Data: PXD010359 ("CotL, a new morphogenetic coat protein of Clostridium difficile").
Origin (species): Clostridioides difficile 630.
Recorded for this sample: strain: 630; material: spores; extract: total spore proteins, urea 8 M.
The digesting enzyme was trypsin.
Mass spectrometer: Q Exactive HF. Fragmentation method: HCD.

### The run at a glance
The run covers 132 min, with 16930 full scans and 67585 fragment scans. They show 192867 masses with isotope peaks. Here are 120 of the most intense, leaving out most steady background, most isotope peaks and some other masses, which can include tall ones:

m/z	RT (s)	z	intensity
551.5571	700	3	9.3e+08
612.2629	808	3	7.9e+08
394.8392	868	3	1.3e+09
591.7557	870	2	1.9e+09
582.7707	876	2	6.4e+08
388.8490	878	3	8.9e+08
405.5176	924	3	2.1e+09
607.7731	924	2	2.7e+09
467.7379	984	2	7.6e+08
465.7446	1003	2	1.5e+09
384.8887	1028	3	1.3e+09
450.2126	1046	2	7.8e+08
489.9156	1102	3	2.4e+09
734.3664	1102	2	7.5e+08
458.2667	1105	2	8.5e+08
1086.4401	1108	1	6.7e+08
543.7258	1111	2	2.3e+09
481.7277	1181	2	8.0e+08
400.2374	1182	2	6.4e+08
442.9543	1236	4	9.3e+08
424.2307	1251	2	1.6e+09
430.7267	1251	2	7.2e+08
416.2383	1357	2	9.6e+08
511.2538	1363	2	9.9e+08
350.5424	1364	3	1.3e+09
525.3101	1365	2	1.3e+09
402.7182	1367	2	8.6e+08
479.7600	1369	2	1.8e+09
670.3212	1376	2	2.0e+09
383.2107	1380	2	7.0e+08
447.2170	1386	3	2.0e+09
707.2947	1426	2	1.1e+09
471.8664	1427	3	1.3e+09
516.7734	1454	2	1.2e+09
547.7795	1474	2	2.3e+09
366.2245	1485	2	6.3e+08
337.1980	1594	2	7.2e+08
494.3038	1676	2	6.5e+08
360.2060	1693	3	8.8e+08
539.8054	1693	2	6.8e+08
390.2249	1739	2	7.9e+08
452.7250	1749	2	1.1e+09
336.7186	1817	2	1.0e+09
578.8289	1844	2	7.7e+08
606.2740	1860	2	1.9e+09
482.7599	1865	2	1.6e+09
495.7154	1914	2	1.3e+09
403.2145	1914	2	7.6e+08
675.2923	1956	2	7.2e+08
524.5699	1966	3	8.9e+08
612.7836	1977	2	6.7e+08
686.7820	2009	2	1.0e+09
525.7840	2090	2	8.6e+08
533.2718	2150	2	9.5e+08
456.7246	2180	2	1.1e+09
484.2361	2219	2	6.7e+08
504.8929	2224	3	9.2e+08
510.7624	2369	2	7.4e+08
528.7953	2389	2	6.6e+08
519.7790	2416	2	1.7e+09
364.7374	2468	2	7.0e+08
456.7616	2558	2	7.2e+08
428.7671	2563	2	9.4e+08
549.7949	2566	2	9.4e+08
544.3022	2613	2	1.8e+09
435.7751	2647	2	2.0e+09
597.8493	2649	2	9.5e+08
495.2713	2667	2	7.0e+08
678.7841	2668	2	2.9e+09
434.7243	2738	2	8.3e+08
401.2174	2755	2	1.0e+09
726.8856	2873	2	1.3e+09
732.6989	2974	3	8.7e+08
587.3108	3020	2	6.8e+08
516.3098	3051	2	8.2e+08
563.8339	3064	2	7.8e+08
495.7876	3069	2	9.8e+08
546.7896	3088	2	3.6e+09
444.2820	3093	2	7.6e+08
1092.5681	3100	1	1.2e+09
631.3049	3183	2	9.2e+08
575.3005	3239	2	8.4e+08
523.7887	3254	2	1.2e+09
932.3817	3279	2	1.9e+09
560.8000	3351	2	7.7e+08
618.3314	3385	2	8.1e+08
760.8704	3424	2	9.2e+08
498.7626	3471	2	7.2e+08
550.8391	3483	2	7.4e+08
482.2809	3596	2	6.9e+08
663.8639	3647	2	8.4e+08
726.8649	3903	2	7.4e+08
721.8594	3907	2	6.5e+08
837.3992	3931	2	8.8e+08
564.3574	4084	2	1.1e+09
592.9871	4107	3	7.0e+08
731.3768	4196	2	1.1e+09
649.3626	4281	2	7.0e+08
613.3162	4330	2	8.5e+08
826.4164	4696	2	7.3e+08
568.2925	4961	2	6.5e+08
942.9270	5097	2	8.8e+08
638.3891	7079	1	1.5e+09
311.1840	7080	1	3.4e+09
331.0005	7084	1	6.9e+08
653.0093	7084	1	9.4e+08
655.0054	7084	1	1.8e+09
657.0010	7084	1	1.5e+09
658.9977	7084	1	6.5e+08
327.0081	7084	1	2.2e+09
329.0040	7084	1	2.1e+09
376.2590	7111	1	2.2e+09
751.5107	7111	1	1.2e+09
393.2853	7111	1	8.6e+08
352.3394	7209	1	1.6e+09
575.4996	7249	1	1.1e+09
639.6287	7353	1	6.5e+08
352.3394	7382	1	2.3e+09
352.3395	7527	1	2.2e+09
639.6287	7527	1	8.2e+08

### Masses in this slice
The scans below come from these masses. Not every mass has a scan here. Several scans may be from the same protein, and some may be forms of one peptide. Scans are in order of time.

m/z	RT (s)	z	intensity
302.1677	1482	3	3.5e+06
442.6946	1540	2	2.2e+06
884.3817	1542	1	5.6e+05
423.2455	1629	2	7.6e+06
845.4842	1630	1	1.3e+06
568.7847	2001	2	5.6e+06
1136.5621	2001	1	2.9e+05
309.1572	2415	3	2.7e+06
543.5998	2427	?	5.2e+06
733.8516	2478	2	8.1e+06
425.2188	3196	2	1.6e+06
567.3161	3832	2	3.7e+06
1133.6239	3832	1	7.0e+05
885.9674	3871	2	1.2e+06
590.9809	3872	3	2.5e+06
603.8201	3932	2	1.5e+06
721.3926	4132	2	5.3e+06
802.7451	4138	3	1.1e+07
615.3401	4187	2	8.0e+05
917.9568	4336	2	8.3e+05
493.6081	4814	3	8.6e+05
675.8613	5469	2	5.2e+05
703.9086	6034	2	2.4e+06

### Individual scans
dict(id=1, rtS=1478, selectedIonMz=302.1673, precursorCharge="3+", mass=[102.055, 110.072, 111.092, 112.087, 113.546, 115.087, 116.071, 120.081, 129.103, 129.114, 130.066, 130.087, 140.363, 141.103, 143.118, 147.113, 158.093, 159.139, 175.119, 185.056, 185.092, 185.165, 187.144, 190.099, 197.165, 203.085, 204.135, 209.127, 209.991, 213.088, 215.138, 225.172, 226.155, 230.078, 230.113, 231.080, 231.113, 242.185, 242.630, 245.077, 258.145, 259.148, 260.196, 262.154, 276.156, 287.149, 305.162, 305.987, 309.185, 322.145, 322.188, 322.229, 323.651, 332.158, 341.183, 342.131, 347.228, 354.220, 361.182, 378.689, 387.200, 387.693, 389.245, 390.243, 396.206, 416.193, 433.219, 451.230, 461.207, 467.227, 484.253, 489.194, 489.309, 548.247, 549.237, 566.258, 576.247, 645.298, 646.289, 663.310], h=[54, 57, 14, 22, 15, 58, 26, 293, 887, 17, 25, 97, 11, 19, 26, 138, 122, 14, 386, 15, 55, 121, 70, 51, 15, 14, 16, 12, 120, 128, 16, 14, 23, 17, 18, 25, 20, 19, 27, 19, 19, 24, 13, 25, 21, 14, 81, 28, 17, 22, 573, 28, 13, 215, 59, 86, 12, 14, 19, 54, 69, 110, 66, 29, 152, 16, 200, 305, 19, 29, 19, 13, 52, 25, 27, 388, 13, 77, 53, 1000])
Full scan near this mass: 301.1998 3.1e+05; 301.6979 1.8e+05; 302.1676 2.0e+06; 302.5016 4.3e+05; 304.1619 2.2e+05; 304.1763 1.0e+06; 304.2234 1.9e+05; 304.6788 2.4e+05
Leading candidate: LKPDEFR
Reliability: almost certain, 99%
Other possibilities: none close
Interpreted peaks:
ion	m/z
y5	663.310
y2	322.188
y4	566.258
y1	175.119
y3	451.230
immonium F	120.081
y5^2	332.158
y3-18	433.219
y6^2	396.206
internal-PD	213.088
y1-17	158.093
y6-17^2	387.693
internal-PDE	342.131
y2-17	305.162
y5-18	645.298
y6-18^2	387.200
internal-KPD	341.183
internal-PD-28	185.092
immonium E	102.055
y5-17	646.289
y4-18	548.247
internal-KP	226.155
immonium R-17	112.087
b2	242.185
internal-DE	245.077
immonium R	129.114

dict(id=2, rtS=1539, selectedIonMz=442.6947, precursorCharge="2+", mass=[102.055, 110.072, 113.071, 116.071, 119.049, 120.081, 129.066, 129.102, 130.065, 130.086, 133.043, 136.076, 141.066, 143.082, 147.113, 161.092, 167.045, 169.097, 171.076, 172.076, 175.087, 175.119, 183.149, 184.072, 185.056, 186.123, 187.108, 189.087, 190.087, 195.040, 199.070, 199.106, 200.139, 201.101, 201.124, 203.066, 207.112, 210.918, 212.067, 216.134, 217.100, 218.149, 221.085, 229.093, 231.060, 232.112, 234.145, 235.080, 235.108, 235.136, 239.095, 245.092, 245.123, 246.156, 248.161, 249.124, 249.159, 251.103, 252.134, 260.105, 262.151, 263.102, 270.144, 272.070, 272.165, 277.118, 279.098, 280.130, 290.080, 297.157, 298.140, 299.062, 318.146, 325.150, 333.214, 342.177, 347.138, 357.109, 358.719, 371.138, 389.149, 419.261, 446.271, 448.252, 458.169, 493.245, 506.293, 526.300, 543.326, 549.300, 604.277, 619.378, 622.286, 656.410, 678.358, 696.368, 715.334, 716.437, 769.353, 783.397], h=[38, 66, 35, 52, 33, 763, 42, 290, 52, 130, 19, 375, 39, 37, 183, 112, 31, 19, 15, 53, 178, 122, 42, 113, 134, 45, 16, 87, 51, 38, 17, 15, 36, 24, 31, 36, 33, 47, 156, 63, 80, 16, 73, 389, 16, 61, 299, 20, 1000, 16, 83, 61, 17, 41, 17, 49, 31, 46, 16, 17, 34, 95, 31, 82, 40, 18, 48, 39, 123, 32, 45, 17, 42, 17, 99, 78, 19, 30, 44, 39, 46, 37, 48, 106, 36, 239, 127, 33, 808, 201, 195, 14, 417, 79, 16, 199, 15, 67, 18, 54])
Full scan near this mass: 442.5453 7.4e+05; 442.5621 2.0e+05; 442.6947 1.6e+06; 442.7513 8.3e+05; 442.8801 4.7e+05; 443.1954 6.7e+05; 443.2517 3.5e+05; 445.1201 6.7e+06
Leading candidate: DFEC(cam)VSK
Reliability: almost certain, 99%
Other possibilities: none close
Interpreted peaks:
ion	m/z
a2	235.108
immonium F	120.081
y5	622.286
y2	234.145
y1-18	129.102
y4	493.245
y5-18	604.277
y1	147.113
y1-17	130.086
y3	333.214
b2	263.102
y2-18	216.134
b2-18	245.092
internal-EC(cam)V	389.149
internal-EC(cam)V-18	371.138
immonium E	102.055
internal-C(cam)VS	347.138
immonium C(cam)	133.043
y6	769.353

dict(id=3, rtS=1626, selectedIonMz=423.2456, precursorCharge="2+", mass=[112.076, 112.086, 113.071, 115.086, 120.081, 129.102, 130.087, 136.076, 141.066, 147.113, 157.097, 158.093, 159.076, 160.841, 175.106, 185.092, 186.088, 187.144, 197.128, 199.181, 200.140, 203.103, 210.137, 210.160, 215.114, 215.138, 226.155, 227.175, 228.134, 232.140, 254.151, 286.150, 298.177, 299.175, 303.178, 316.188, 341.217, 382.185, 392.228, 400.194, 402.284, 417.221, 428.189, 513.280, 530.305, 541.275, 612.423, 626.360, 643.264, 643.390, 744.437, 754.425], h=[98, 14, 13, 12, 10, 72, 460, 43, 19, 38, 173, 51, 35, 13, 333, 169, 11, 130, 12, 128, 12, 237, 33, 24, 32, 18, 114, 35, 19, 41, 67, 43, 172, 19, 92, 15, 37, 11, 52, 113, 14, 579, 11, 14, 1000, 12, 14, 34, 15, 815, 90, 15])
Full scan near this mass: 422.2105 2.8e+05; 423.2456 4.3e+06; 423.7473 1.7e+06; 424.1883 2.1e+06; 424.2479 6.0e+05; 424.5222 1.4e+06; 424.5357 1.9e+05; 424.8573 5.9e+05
Leading candidate: TTIINAGR
Reliability: almost certain, 99%
Other possibilities: none close
Interpreted peaks:
ion	m/z
y5	530.305
y6	643.390
y4	417.221
a2	175.106
b2	203.103
b3-18	298.177
b2-18	185.092
internal-TI-28	187.144
internal-II-28	199.181
y4-17	400.194
y3	303.178
y7	744.437
y1-17	158.093
y3-17	286.150
y2	232.140
internal-IIN	341.217
internal-II	227.175
y6-17	626.360
y2-17	215.114
internal-IN	228.134
internal-INA	299.175
internal-TI	215.138
b3	316.188
immonium R-17	112.086
y5-17	513.280
internal-IN-28	200.140
internal-TI-18	197.128
internal-NA	186.088

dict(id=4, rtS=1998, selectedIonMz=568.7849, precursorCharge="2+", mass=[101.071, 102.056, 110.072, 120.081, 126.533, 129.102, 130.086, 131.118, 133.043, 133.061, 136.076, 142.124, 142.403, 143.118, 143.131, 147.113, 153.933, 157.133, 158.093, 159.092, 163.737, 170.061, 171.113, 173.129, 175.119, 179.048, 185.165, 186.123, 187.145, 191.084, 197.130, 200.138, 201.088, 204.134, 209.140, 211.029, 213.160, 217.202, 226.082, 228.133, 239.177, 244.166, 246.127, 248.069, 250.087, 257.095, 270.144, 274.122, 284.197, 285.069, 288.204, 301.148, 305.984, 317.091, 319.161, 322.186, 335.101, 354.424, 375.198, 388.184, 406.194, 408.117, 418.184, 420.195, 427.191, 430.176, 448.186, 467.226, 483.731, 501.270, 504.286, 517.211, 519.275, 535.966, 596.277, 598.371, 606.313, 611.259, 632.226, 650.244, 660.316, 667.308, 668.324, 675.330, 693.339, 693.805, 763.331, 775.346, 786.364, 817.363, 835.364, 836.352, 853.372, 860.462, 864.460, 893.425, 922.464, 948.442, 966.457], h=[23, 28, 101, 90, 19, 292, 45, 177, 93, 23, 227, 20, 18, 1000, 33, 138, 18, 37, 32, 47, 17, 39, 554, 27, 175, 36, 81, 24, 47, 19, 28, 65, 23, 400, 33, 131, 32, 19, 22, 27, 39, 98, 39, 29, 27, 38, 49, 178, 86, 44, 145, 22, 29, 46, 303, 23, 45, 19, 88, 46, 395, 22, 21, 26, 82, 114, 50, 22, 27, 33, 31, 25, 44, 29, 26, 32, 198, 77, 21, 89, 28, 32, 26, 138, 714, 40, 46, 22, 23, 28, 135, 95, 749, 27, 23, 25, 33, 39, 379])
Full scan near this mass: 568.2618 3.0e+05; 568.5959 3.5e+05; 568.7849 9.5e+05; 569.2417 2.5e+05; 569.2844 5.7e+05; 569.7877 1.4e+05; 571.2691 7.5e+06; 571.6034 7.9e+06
Leading candidate: AVIC(cam)SSLSN(deam)GK
Reliability: almost certain, 99%
Other possibilities: none close
Interpreted peaks:
ion	m/z
a2	143.118
y8	853.372
y7	693.339
b2	171.113
y2	204.134
y4	406.194
y9	966.457
y3	319.161
y1-18	129.102
y6	606.313
internal-IC(cam)	274.122
y7-18	675.330
y1	147.113
y8-18	835.364
y8-17	836.352
immonium C(cam)	133.043
b3	284.197
y8^2	427.191
internal-VI-28	185.165
internal-IC(cam)SS	448.186
internal-C(cam)SS-18	317.091
y4-18	388.184
internal-C(cam)SS	335.101
y1-17	130.086
y5	519.275
internal-IC(cam)-28	246.127
y9-18	948.442
y5-18	501.270
internal-VI	213.160
internal-C(cam)S	248.069
y9^2	483.731
y2-18	186.123
y3-18	301.148
y8-18^2	418.184

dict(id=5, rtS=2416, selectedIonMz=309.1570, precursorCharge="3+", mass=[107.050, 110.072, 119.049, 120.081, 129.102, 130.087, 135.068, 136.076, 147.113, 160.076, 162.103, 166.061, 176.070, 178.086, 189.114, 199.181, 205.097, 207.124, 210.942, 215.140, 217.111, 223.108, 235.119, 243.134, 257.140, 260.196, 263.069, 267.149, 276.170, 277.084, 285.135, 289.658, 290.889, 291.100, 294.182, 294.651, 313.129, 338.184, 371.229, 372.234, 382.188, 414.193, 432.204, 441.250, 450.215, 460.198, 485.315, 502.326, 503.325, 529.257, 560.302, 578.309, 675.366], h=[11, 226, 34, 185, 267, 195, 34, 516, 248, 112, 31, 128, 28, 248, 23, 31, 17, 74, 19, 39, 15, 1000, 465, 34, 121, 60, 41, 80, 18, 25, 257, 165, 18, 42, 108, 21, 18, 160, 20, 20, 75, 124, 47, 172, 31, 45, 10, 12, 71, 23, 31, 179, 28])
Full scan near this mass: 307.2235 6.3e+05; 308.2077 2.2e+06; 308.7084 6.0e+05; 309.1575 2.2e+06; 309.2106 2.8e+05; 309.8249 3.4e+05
Leading candidate: SYPHFFK
Reliability: almost certain, 99%
Other possibilities: none close
Interpreted peaks:
ion	m/z
a2	223.108
immonium Y	136.076
internal-PH	235.119
y1-18	129.102
internal-HF	285.135
y1	147.113
immonium H	110.072
y1-17	130.087
immonium F	120.081
y4	578.309
y3	441.250
y4^2	289.658
y5^2	338.184
internal-HF-28	257.140
y2	294.182
internal-PHF	382.188
internal-PH-28	207.124
internal-HFF	432.204
y4-18	560.302
y5	675.366
internal-PHFF	529.257
y2-18	276.170

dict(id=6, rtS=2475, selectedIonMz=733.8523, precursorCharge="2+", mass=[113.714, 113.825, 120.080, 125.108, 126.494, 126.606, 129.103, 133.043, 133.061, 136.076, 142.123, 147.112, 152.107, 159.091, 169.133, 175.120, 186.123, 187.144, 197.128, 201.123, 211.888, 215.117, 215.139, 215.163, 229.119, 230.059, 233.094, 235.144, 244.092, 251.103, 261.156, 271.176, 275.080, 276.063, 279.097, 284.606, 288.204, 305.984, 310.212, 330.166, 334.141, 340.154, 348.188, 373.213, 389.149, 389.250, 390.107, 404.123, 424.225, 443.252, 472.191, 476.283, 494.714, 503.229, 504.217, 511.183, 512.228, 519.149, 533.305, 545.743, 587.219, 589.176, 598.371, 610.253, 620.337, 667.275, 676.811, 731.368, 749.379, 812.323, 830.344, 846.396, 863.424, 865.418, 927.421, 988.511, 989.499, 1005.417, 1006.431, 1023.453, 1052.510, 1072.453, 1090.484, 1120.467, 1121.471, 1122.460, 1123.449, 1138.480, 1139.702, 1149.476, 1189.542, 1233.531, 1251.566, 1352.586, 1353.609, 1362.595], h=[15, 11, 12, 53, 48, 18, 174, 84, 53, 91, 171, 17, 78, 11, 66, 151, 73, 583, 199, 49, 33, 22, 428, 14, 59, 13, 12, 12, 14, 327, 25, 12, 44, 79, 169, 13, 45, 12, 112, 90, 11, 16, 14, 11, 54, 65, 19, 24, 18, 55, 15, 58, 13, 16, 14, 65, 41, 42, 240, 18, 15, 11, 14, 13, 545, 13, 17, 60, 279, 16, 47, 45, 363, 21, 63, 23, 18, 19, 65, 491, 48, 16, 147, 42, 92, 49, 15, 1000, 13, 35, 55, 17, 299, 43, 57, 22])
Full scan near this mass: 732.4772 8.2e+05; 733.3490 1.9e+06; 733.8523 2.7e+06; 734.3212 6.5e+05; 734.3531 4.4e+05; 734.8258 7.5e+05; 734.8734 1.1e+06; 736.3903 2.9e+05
Leading candidate: LTIDC(cam)NESGSTLR selected as M+1
Reliability: almost certain, 99%
Other possibilities: none close
Interpreted peaks:
ion	m/z
y10	1138.480
a2	187.144
y6	620.337
y9	1023.453
b2	215.139
y8	863.424
y11	1251.566
y7	749.379
y5	533.305
b2-18	197.128
y1	175.120
b3-18	310.212
y10-18 isotope	1121.471
internal-TID	330.166
immonium C(cam)	133.043
internal-DC(cam)	276.063
y3	389.250
y9-17	1006.431
y7-18	731.368
internal-ID	229.119
y4	476.283
b4	443.252
internal-IDC(cam)	389.149
internal-ID-28	201.123
y8-17	846.396
y2	288.204
internal-C(cam)N	275.080
internal-DC(cam)NE	519.149
y10-18	1120.467
y9^2	512.228
internal-C(cam)NE	404.123
internal-DC(cam)N	390.107
y12^2	676.811
y9-18^2	503.229
internal-NE	244.092
y2-17	271.176

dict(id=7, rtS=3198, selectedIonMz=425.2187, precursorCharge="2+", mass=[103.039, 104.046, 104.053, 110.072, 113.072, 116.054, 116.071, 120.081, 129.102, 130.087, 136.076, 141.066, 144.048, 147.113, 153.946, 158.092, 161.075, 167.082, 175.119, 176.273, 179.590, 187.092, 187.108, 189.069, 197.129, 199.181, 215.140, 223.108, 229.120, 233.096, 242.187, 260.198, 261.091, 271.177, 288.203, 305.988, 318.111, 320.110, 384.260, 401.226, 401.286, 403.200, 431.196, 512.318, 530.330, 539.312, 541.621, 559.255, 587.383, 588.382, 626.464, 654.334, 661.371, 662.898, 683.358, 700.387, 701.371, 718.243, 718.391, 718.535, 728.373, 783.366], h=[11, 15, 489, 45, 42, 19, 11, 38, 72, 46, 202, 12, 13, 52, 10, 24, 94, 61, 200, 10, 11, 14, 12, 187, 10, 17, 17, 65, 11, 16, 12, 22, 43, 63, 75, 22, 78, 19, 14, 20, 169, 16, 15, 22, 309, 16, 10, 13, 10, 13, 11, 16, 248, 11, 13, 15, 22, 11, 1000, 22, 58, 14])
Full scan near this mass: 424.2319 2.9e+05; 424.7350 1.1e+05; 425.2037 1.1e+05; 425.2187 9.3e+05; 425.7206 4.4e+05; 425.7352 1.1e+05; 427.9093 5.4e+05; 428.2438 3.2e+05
Leading candidate: MGMEILR
Reliability: almost certain, 99%
Other possibilities: none close
Interpreted peaks:
ion	m/z
y6	718.391
immonium M	104.053
y4	530.330
y5	661.371
y1	175.119
b2	189.069
y3	401.286
a2	161.075
internal-GME	318.111
y2	288.203
y2-17	271.177
internal-ME	261.091
y1-17	158.092
y6-17	701.371
y4-18	512.318
b3	320.110
internal-ME-28	233.096
y6-18	700.387
internal-GMEI	431.196
y3-17	384.260

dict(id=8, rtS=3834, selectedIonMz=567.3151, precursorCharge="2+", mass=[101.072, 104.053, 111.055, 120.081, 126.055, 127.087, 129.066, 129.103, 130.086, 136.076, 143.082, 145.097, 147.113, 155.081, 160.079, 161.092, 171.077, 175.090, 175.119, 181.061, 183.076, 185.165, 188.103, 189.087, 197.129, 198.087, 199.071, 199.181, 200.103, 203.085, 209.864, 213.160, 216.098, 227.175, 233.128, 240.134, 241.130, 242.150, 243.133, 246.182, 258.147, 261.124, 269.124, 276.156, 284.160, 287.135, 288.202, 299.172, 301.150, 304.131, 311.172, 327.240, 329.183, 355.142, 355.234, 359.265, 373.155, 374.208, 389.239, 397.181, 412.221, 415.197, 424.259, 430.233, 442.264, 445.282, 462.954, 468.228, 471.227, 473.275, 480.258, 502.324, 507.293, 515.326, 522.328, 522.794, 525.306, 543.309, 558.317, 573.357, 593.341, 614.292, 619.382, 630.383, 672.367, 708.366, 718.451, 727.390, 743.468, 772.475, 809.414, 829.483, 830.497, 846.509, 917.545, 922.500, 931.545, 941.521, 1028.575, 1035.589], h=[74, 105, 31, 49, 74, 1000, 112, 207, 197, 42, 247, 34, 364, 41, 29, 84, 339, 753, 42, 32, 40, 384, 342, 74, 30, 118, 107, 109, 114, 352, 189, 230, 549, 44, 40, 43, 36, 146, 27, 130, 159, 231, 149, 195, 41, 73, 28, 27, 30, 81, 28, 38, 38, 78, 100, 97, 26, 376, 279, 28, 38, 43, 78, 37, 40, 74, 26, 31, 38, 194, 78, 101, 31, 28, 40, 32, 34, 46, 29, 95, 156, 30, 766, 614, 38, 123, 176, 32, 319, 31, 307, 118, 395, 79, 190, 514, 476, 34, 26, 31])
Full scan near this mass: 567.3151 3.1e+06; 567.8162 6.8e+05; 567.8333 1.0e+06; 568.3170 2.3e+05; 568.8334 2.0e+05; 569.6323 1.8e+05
Leading candidate: AMTSLGAIIEK
Reliability: almost certain, 99%
Other possibilities: none close
Interpreted peaks:
ion	m/z
a2	175.090
y6	630.383
y9	931.545
y8	830.497
y1	147.113
b2	203.085
y7	743.468
y3	389.239
y1-18	129.103
y1-17	130.086
y2	276.156
y2-18	258.147
internal-LGA	242.150
immonium M	104.053
y4	502.324
internal-LGAI	355.234
y5	573.357
b3	304.131
internal-SLGA	329.183
y10-18^2	522.794
b7-18	614.292
b4-18	373.155
Further peaks fit a co-eluting peptide: VIITDIYAAR [z=2] - y1 175.119, b2 213.160, y4 480.258, y5 593.341, y6 708.366, y7 809.414, y8 922.500, y9 1035.589

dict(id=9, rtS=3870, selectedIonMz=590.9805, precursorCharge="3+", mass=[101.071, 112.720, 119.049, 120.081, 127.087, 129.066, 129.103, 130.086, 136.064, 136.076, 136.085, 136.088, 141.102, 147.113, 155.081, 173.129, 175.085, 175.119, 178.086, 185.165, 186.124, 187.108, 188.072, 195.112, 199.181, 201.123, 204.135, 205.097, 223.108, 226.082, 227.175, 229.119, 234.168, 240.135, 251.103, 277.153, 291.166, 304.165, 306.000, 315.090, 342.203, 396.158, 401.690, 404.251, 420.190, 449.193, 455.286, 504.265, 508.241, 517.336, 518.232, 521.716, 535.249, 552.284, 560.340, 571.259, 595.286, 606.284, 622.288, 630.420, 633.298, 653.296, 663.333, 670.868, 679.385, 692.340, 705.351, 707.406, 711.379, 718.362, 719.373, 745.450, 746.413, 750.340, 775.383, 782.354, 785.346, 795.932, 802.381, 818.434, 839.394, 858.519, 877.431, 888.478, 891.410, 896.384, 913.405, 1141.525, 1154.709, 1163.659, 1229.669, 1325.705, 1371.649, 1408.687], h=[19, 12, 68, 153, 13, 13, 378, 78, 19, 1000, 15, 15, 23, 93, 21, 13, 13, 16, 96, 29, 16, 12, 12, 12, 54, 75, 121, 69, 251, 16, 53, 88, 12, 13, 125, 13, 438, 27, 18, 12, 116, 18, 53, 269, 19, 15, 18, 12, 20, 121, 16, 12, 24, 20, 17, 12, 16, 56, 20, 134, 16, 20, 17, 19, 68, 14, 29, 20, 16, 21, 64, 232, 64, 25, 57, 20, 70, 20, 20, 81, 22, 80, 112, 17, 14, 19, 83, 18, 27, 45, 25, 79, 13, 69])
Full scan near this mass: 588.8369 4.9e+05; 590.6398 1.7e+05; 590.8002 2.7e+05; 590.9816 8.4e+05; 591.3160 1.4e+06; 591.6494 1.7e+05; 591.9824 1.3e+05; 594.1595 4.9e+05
Leading candidate: YSYKENQLDLIISGK
Reliability: almost certain, 99%
Other possibilities: none close
Interpreted peaks:
ion	m/z
immonium Y	136.076
y3	291.166
y1-18	129.103
y4	404.251
a2	223.108
y7	745.450
y6	630.420
b2	251.103
y2	204.135
y5	517.336
internal-LDL	342.203
y1	147.113
internal-LD	229.119
b7	913.405
y8	858.519
y1-17	130.086
internal-IS	201.123
b6	785.346
y12^2	679.385
internal-LI-28	199.181
internal-LI	227.175
y11	1229.669
internal-YKEN	535.249
internal-SYKE	508.241
y14-17^2	795.932
b5-18	653.296
immonium Q	101.071
y12-17^2	670.868
b7-17	896.384
internal-LDLI	455.286
b3-18	396.158
b9	1141.525
y2-18	186.124
internal-IS-28	173.129
b9^2	571.259
y2-17	187.108

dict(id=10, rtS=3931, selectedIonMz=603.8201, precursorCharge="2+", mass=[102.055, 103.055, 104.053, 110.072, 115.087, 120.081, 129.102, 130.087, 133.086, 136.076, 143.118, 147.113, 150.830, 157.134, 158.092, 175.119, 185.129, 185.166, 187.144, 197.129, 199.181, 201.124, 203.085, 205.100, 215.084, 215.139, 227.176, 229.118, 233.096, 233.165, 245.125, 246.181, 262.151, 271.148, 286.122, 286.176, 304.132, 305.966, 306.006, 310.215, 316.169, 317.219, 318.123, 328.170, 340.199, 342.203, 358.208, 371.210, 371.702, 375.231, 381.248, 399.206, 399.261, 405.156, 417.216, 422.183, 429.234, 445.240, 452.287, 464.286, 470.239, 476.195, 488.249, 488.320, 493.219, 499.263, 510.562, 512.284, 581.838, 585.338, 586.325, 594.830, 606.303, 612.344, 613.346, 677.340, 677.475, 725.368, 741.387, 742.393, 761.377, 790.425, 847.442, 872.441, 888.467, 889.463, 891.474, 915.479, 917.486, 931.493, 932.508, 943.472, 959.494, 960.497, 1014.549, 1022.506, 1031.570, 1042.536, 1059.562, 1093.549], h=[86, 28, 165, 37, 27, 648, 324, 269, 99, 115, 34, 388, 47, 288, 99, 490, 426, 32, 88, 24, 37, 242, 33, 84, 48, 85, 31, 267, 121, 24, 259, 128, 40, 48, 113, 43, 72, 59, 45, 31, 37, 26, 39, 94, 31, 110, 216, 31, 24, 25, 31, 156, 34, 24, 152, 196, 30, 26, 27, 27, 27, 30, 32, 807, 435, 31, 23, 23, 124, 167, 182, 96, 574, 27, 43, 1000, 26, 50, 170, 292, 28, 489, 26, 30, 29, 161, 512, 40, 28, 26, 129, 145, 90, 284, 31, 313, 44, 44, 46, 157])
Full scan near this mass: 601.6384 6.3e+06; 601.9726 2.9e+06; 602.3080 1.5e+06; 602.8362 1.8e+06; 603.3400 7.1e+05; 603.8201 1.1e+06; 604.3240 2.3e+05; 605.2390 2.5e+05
Leading candidate: IAMTLAIASC(cam)R
Reliability: almost certain, 99%
Other possibilities: none close
Interpreted peaks:
ion	m/z
y6	677.340
y5	606.303
y8	891.474
y1	175.119
y7	790.425
y4	493.219
b2	185.129
y9	1022.506
a2	157.134
y3	422.183
immonium M	104.053
y10	1093.549
b4-18	399.206
b4	417.216
internal-MT	233.096
internal-AMT-18	286.122
y1-17	158.092
internal-TL-28	187.144
internal-TL	215.139
internal-MT-28	205.100
internal-AMT	304.132
internal-MT-18	215.084
internal-TLA	286.176
y2-17	318.123
b3	316.169
internal-TLAI	399.261
internal-AM	203.085
y4-17	476.195
internal-TL-18	197.129
y3-17	405.156

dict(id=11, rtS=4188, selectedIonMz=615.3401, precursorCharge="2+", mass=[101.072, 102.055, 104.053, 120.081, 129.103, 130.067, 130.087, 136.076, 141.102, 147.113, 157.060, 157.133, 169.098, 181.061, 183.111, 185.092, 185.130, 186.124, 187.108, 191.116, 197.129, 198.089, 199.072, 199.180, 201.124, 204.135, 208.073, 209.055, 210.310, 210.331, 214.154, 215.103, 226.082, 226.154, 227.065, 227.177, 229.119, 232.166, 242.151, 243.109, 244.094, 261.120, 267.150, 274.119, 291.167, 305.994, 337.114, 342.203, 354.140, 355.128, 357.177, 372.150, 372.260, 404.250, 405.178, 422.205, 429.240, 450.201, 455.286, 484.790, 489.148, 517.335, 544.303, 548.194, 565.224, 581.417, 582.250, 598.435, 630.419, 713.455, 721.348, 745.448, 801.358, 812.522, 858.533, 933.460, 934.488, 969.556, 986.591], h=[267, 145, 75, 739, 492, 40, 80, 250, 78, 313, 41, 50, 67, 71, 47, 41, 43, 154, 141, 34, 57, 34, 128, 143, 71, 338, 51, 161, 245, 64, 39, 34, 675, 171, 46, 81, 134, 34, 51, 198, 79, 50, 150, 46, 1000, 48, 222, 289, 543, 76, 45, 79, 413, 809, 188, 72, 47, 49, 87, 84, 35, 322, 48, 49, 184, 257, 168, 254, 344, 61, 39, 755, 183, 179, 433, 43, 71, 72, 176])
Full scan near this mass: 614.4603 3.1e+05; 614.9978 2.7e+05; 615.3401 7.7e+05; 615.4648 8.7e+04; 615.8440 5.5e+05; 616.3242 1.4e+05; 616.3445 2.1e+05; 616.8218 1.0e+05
Relative to scan 9, the neutral mass is about 541.25 Da lighter. The peaks in common include scan 9's y1, y2, y3, y4, y5, y6, y7 and y8. Shifted by that mass: that scan's b6 to 244.094 (b2 here), b7 to 372.150 (b3 here).
Leading candidate: ENQLDLIISGK
Reliability: almost certain, 99%
Other possibilities: none close
Interpreted peaks:
ion	m/z
y3	291.167
y4	404.250
y7	745.448
b2-18	226.082
b3-18	354.140
y1-18	129.103
y8	858.533
y6	630.419
y2	204.135
y5	517.335
y1	147.113
internal-LDL	342.203
immonium Q	101.072
internal-NQ	243.109
y9	986.591
b5-18	582.250
y2-18	186.124
a1	102.055
internal-LI-28	199.180
y2-17	187.108
internal-LD	229.119
internal-LDLI	455.286
y9-18^2	484.790
internal-LI	227.177
y1-17	130.087
b3	372.150
b2	244.094
b3-17	355.128
y9-17	969.556
internal-IS	201.124
internal-QL	242.151
internal-IS-18	183.111
b2-17	227.065
internal-QLD	357.177
internal-QL-28	214.154

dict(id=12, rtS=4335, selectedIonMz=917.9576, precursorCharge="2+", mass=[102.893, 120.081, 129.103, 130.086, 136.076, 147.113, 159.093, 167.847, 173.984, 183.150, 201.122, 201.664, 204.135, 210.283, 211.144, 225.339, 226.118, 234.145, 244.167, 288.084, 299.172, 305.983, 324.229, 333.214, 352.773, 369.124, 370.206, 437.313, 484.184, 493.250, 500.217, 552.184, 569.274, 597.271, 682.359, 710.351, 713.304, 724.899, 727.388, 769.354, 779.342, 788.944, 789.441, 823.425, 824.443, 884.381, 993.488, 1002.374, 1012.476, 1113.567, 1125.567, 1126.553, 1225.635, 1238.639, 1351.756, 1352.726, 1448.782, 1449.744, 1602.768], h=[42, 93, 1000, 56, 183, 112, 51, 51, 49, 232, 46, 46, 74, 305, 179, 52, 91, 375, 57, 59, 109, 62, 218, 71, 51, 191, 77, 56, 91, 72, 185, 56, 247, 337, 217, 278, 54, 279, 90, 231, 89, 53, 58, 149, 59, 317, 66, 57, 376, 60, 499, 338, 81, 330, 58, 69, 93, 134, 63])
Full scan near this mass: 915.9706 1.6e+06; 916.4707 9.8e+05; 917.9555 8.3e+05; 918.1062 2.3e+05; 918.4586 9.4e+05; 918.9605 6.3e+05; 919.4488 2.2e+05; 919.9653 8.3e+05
Against scan 2, the neutral mass is about 950.53 Da heavier. The peaks in common include that scan's y1, y2, y3, y4 and y6.
Leading candidate: C(pyrocam)DKPIILKDFEC(cam)VSK
Reliability: more likely than not, 75%
Other possibilities: something else, less likely, 25%
Interpreted peaks:
ion	m/z
y1-18	129.103
y9	1125.567
y8	1012.476
y2	234.145
b5	597.271
y10	1238.639
y7	884.381
y12^2	724.899
b6	710.351
a5	569.274
internal-PI-28	183.150
y6	769.354
internal-PII	324.229
a6	682.359
b3-18	369.124
internal-PI	211.144
b7	823.425
y1	147.113
y12	1448.782
immonium F	120.081
b4	484.184
y4	493.250
y3	333.214
y13^2 isotope	789.441
y1-17	130.086
internal-PIIL	437.313
y13^2	788.944

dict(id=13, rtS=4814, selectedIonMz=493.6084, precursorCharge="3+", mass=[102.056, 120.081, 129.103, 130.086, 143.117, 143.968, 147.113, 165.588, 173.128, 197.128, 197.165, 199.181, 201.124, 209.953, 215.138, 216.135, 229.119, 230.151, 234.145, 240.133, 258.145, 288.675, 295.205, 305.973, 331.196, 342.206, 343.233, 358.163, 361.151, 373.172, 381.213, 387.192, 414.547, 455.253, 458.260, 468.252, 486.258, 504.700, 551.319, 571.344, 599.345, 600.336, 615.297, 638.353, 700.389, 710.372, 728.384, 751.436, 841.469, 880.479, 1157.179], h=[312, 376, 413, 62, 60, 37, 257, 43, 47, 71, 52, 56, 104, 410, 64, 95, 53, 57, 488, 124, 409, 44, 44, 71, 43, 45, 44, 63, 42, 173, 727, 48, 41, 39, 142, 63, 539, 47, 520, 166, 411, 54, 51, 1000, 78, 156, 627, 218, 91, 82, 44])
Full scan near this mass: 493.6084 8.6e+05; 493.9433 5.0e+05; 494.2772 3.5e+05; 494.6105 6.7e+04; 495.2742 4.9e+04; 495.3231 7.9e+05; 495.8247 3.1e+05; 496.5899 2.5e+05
Leading candidate: KEDILEISGIFSK
Reliability: almost certain, 99%
Other possibilities: none close
Interpreted peaks:
ion	m/z
y6	638.353
y3	381.213
b6	728.384
b4	486.258
y5	551.319
y2	234.145
y1-18	129.103
b5	599.345
b2	258.145
immonium F	120.081
immonium E	102.056
y1	147.113
y7	751.436
b3	373.172
a5	571.344
b6-18	710.372
a4	458.260
b2-18	240.133
internal-IS	201.124
y2-18	216.135
b7	841.469
y8	880.479
a6	700.389
internal-EDI	358.163
y1-17	130.086
a2	230.151
internal-DI	229.119
internal-IS-28	173.128

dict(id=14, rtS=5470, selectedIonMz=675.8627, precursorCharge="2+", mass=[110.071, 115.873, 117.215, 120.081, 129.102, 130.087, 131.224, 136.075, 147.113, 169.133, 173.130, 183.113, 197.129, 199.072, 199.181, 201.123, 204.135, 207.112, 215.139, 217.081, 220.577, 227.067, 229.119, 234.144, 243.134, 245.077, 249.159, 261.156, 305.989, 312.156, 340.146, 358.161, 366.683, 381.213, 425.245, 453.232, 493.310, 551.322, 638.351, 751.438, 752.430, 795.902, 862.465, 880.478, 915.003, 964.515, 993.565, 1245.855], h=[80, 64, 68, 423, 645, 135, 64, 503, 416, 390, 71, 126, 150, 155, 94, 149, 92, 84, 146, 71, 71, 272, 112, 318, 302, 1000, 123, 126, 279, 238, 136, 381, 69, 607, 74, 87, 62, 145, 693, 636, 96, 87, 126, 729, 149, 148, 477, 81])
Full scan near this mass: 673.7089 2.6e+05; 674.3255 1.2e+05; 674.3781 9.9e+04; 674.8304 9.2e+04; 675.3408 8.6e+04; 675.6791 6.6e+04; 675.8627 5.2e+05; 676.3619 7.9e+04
Compared with scan 13, the neutral mass is about 128.09 Da lighter. Shared peaks include scan 13's y1, y2, y3, y5, y6, y7 and y8. Moved by the same mass: that scan's b3 to 245.077 (b2 here), b4 to 358.161 (b3 here).
Leading candidate: EDILEISGIFSK
Reliability: almost certain, 99%
Other possibilities: none close
Interpreted peaks:
ion	m/z
b2	245.077
y8	880.478
y6	638.351
y1-18	129.102
y7	751.438
y3	381.213
y9	993.565
immonium F	120.081
y1	147.113
b3	358.161
y2	234.144
internal-LE	243.134
b2-18	227.067
internal-IS	201.123
internal-LE-28	215.139
y5	551.322
b3-18	340.146
y1-17	130.087
y8-18	862.465
internal-IS-18	183.113
internal-DI	229.119
b4-18	453.232
a2	217.081
internal-IS-28	173.130

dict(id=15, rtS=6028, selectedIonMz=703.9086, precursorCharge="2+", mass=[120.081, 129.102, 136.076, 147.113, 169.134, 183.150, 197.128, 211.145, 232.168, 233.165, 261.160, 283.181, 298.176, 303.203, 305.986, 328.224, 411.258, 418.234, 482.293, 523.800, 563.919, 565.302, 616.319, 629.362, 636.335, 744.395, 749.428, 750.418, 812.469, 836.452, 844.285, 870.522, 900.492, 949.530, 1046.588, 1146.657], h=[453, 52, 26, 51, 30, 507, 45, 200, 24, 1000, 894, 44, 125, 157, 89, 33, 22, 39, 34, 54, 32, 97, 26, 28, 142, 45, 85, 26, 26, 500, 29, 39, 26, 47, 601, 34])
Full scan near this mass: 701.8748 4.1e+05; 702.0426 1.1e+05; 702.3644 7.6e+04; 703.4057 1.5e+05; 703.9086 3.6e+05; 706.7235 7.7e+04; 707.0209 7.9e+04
Leading candidate: FLVPISLAFDGVK selected as M+1
Reliability: almost certain, 99%
Other possibilities: none close
Interpreted peaks:
ion	m/z
a2	233.165
b2	261.160
y10	1046.588
internal-PI-28	183.150
y8	836.452
immonium F	120.081
internal-PI	211.145
y3	303.203
y6	636.335
internal-PIS	298.176
y5	565.302
y7	749.428
y10^2	523.800
y1-18	129.102
y1	147.113
y9	949.530
internal-VP	197.128
y4	418.234
internal-VP-28	169.134
internal-PISLAF	629.362
internal-PISL	411.258

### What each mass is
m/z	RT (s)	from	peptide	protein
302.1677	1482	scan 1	LKPDEFR	aroA
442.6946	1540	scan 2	DFEC(cam)VSK	aroA
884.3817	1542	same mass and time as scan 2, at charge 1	DFEC(cam)VSK	aroA
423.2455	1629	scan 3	TTIINAGR	aroA
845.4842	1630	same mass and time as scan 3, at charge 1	TTIINAGR	aroA
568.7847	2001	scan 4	AVIC(cam)SSLSN(deam)GK	aroA
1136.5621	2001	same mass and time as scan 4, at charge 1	AVIC(cam)SSLSN(deam)GK	aroA
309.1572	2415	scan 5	SYPHFFK	aroA
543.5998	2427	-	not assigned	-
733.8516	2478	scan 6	LTIDC(cam)NESGSTLR selected as M+1	aroA
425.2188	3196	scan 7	MGMEILR	aroA
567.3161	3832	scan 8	AMTSLGAIIEK	aroA
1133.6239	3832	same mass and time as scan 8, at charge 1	AMTSLGAIIEK	aroA
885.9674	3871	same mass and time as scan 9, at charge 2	YSYKENQLDLIISGK	aroA
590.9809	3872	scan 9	YSYKENQLDLIISGK	aroA
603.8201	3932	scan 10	IAMTLAIASC(cam)R	aroA
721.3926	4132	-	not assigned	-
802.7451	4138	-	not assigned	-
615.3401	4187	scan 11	ENQLDLIISGK	aroA
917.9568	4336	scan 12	C(pyrocam)DKPIILKDFEC(cam)VSK (uncertain)	aroA, if the peptide is right
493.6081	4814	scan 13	KEDILEISGIFSK	aroA
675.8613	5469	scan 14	EDILEISGIFSK	aroA
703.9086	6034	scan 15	FLVPISLAFDGVK selected as M+1	aroA

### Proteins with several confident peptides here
- Scans 1, 2, 3, 4, 5, 6, 7, 8, 9, 10, 11, 13, 14 and 15: 14 peptides of 3-phosphoshikimate 1-carboxyvinyltransferase (aroA, Q187E3). These scans cover residues 27-37, 55-78, 93-118, 145-166, 284-290, 330-337, 389-399 and 408-421 of its 437 residues. Scan 12 may belong here too.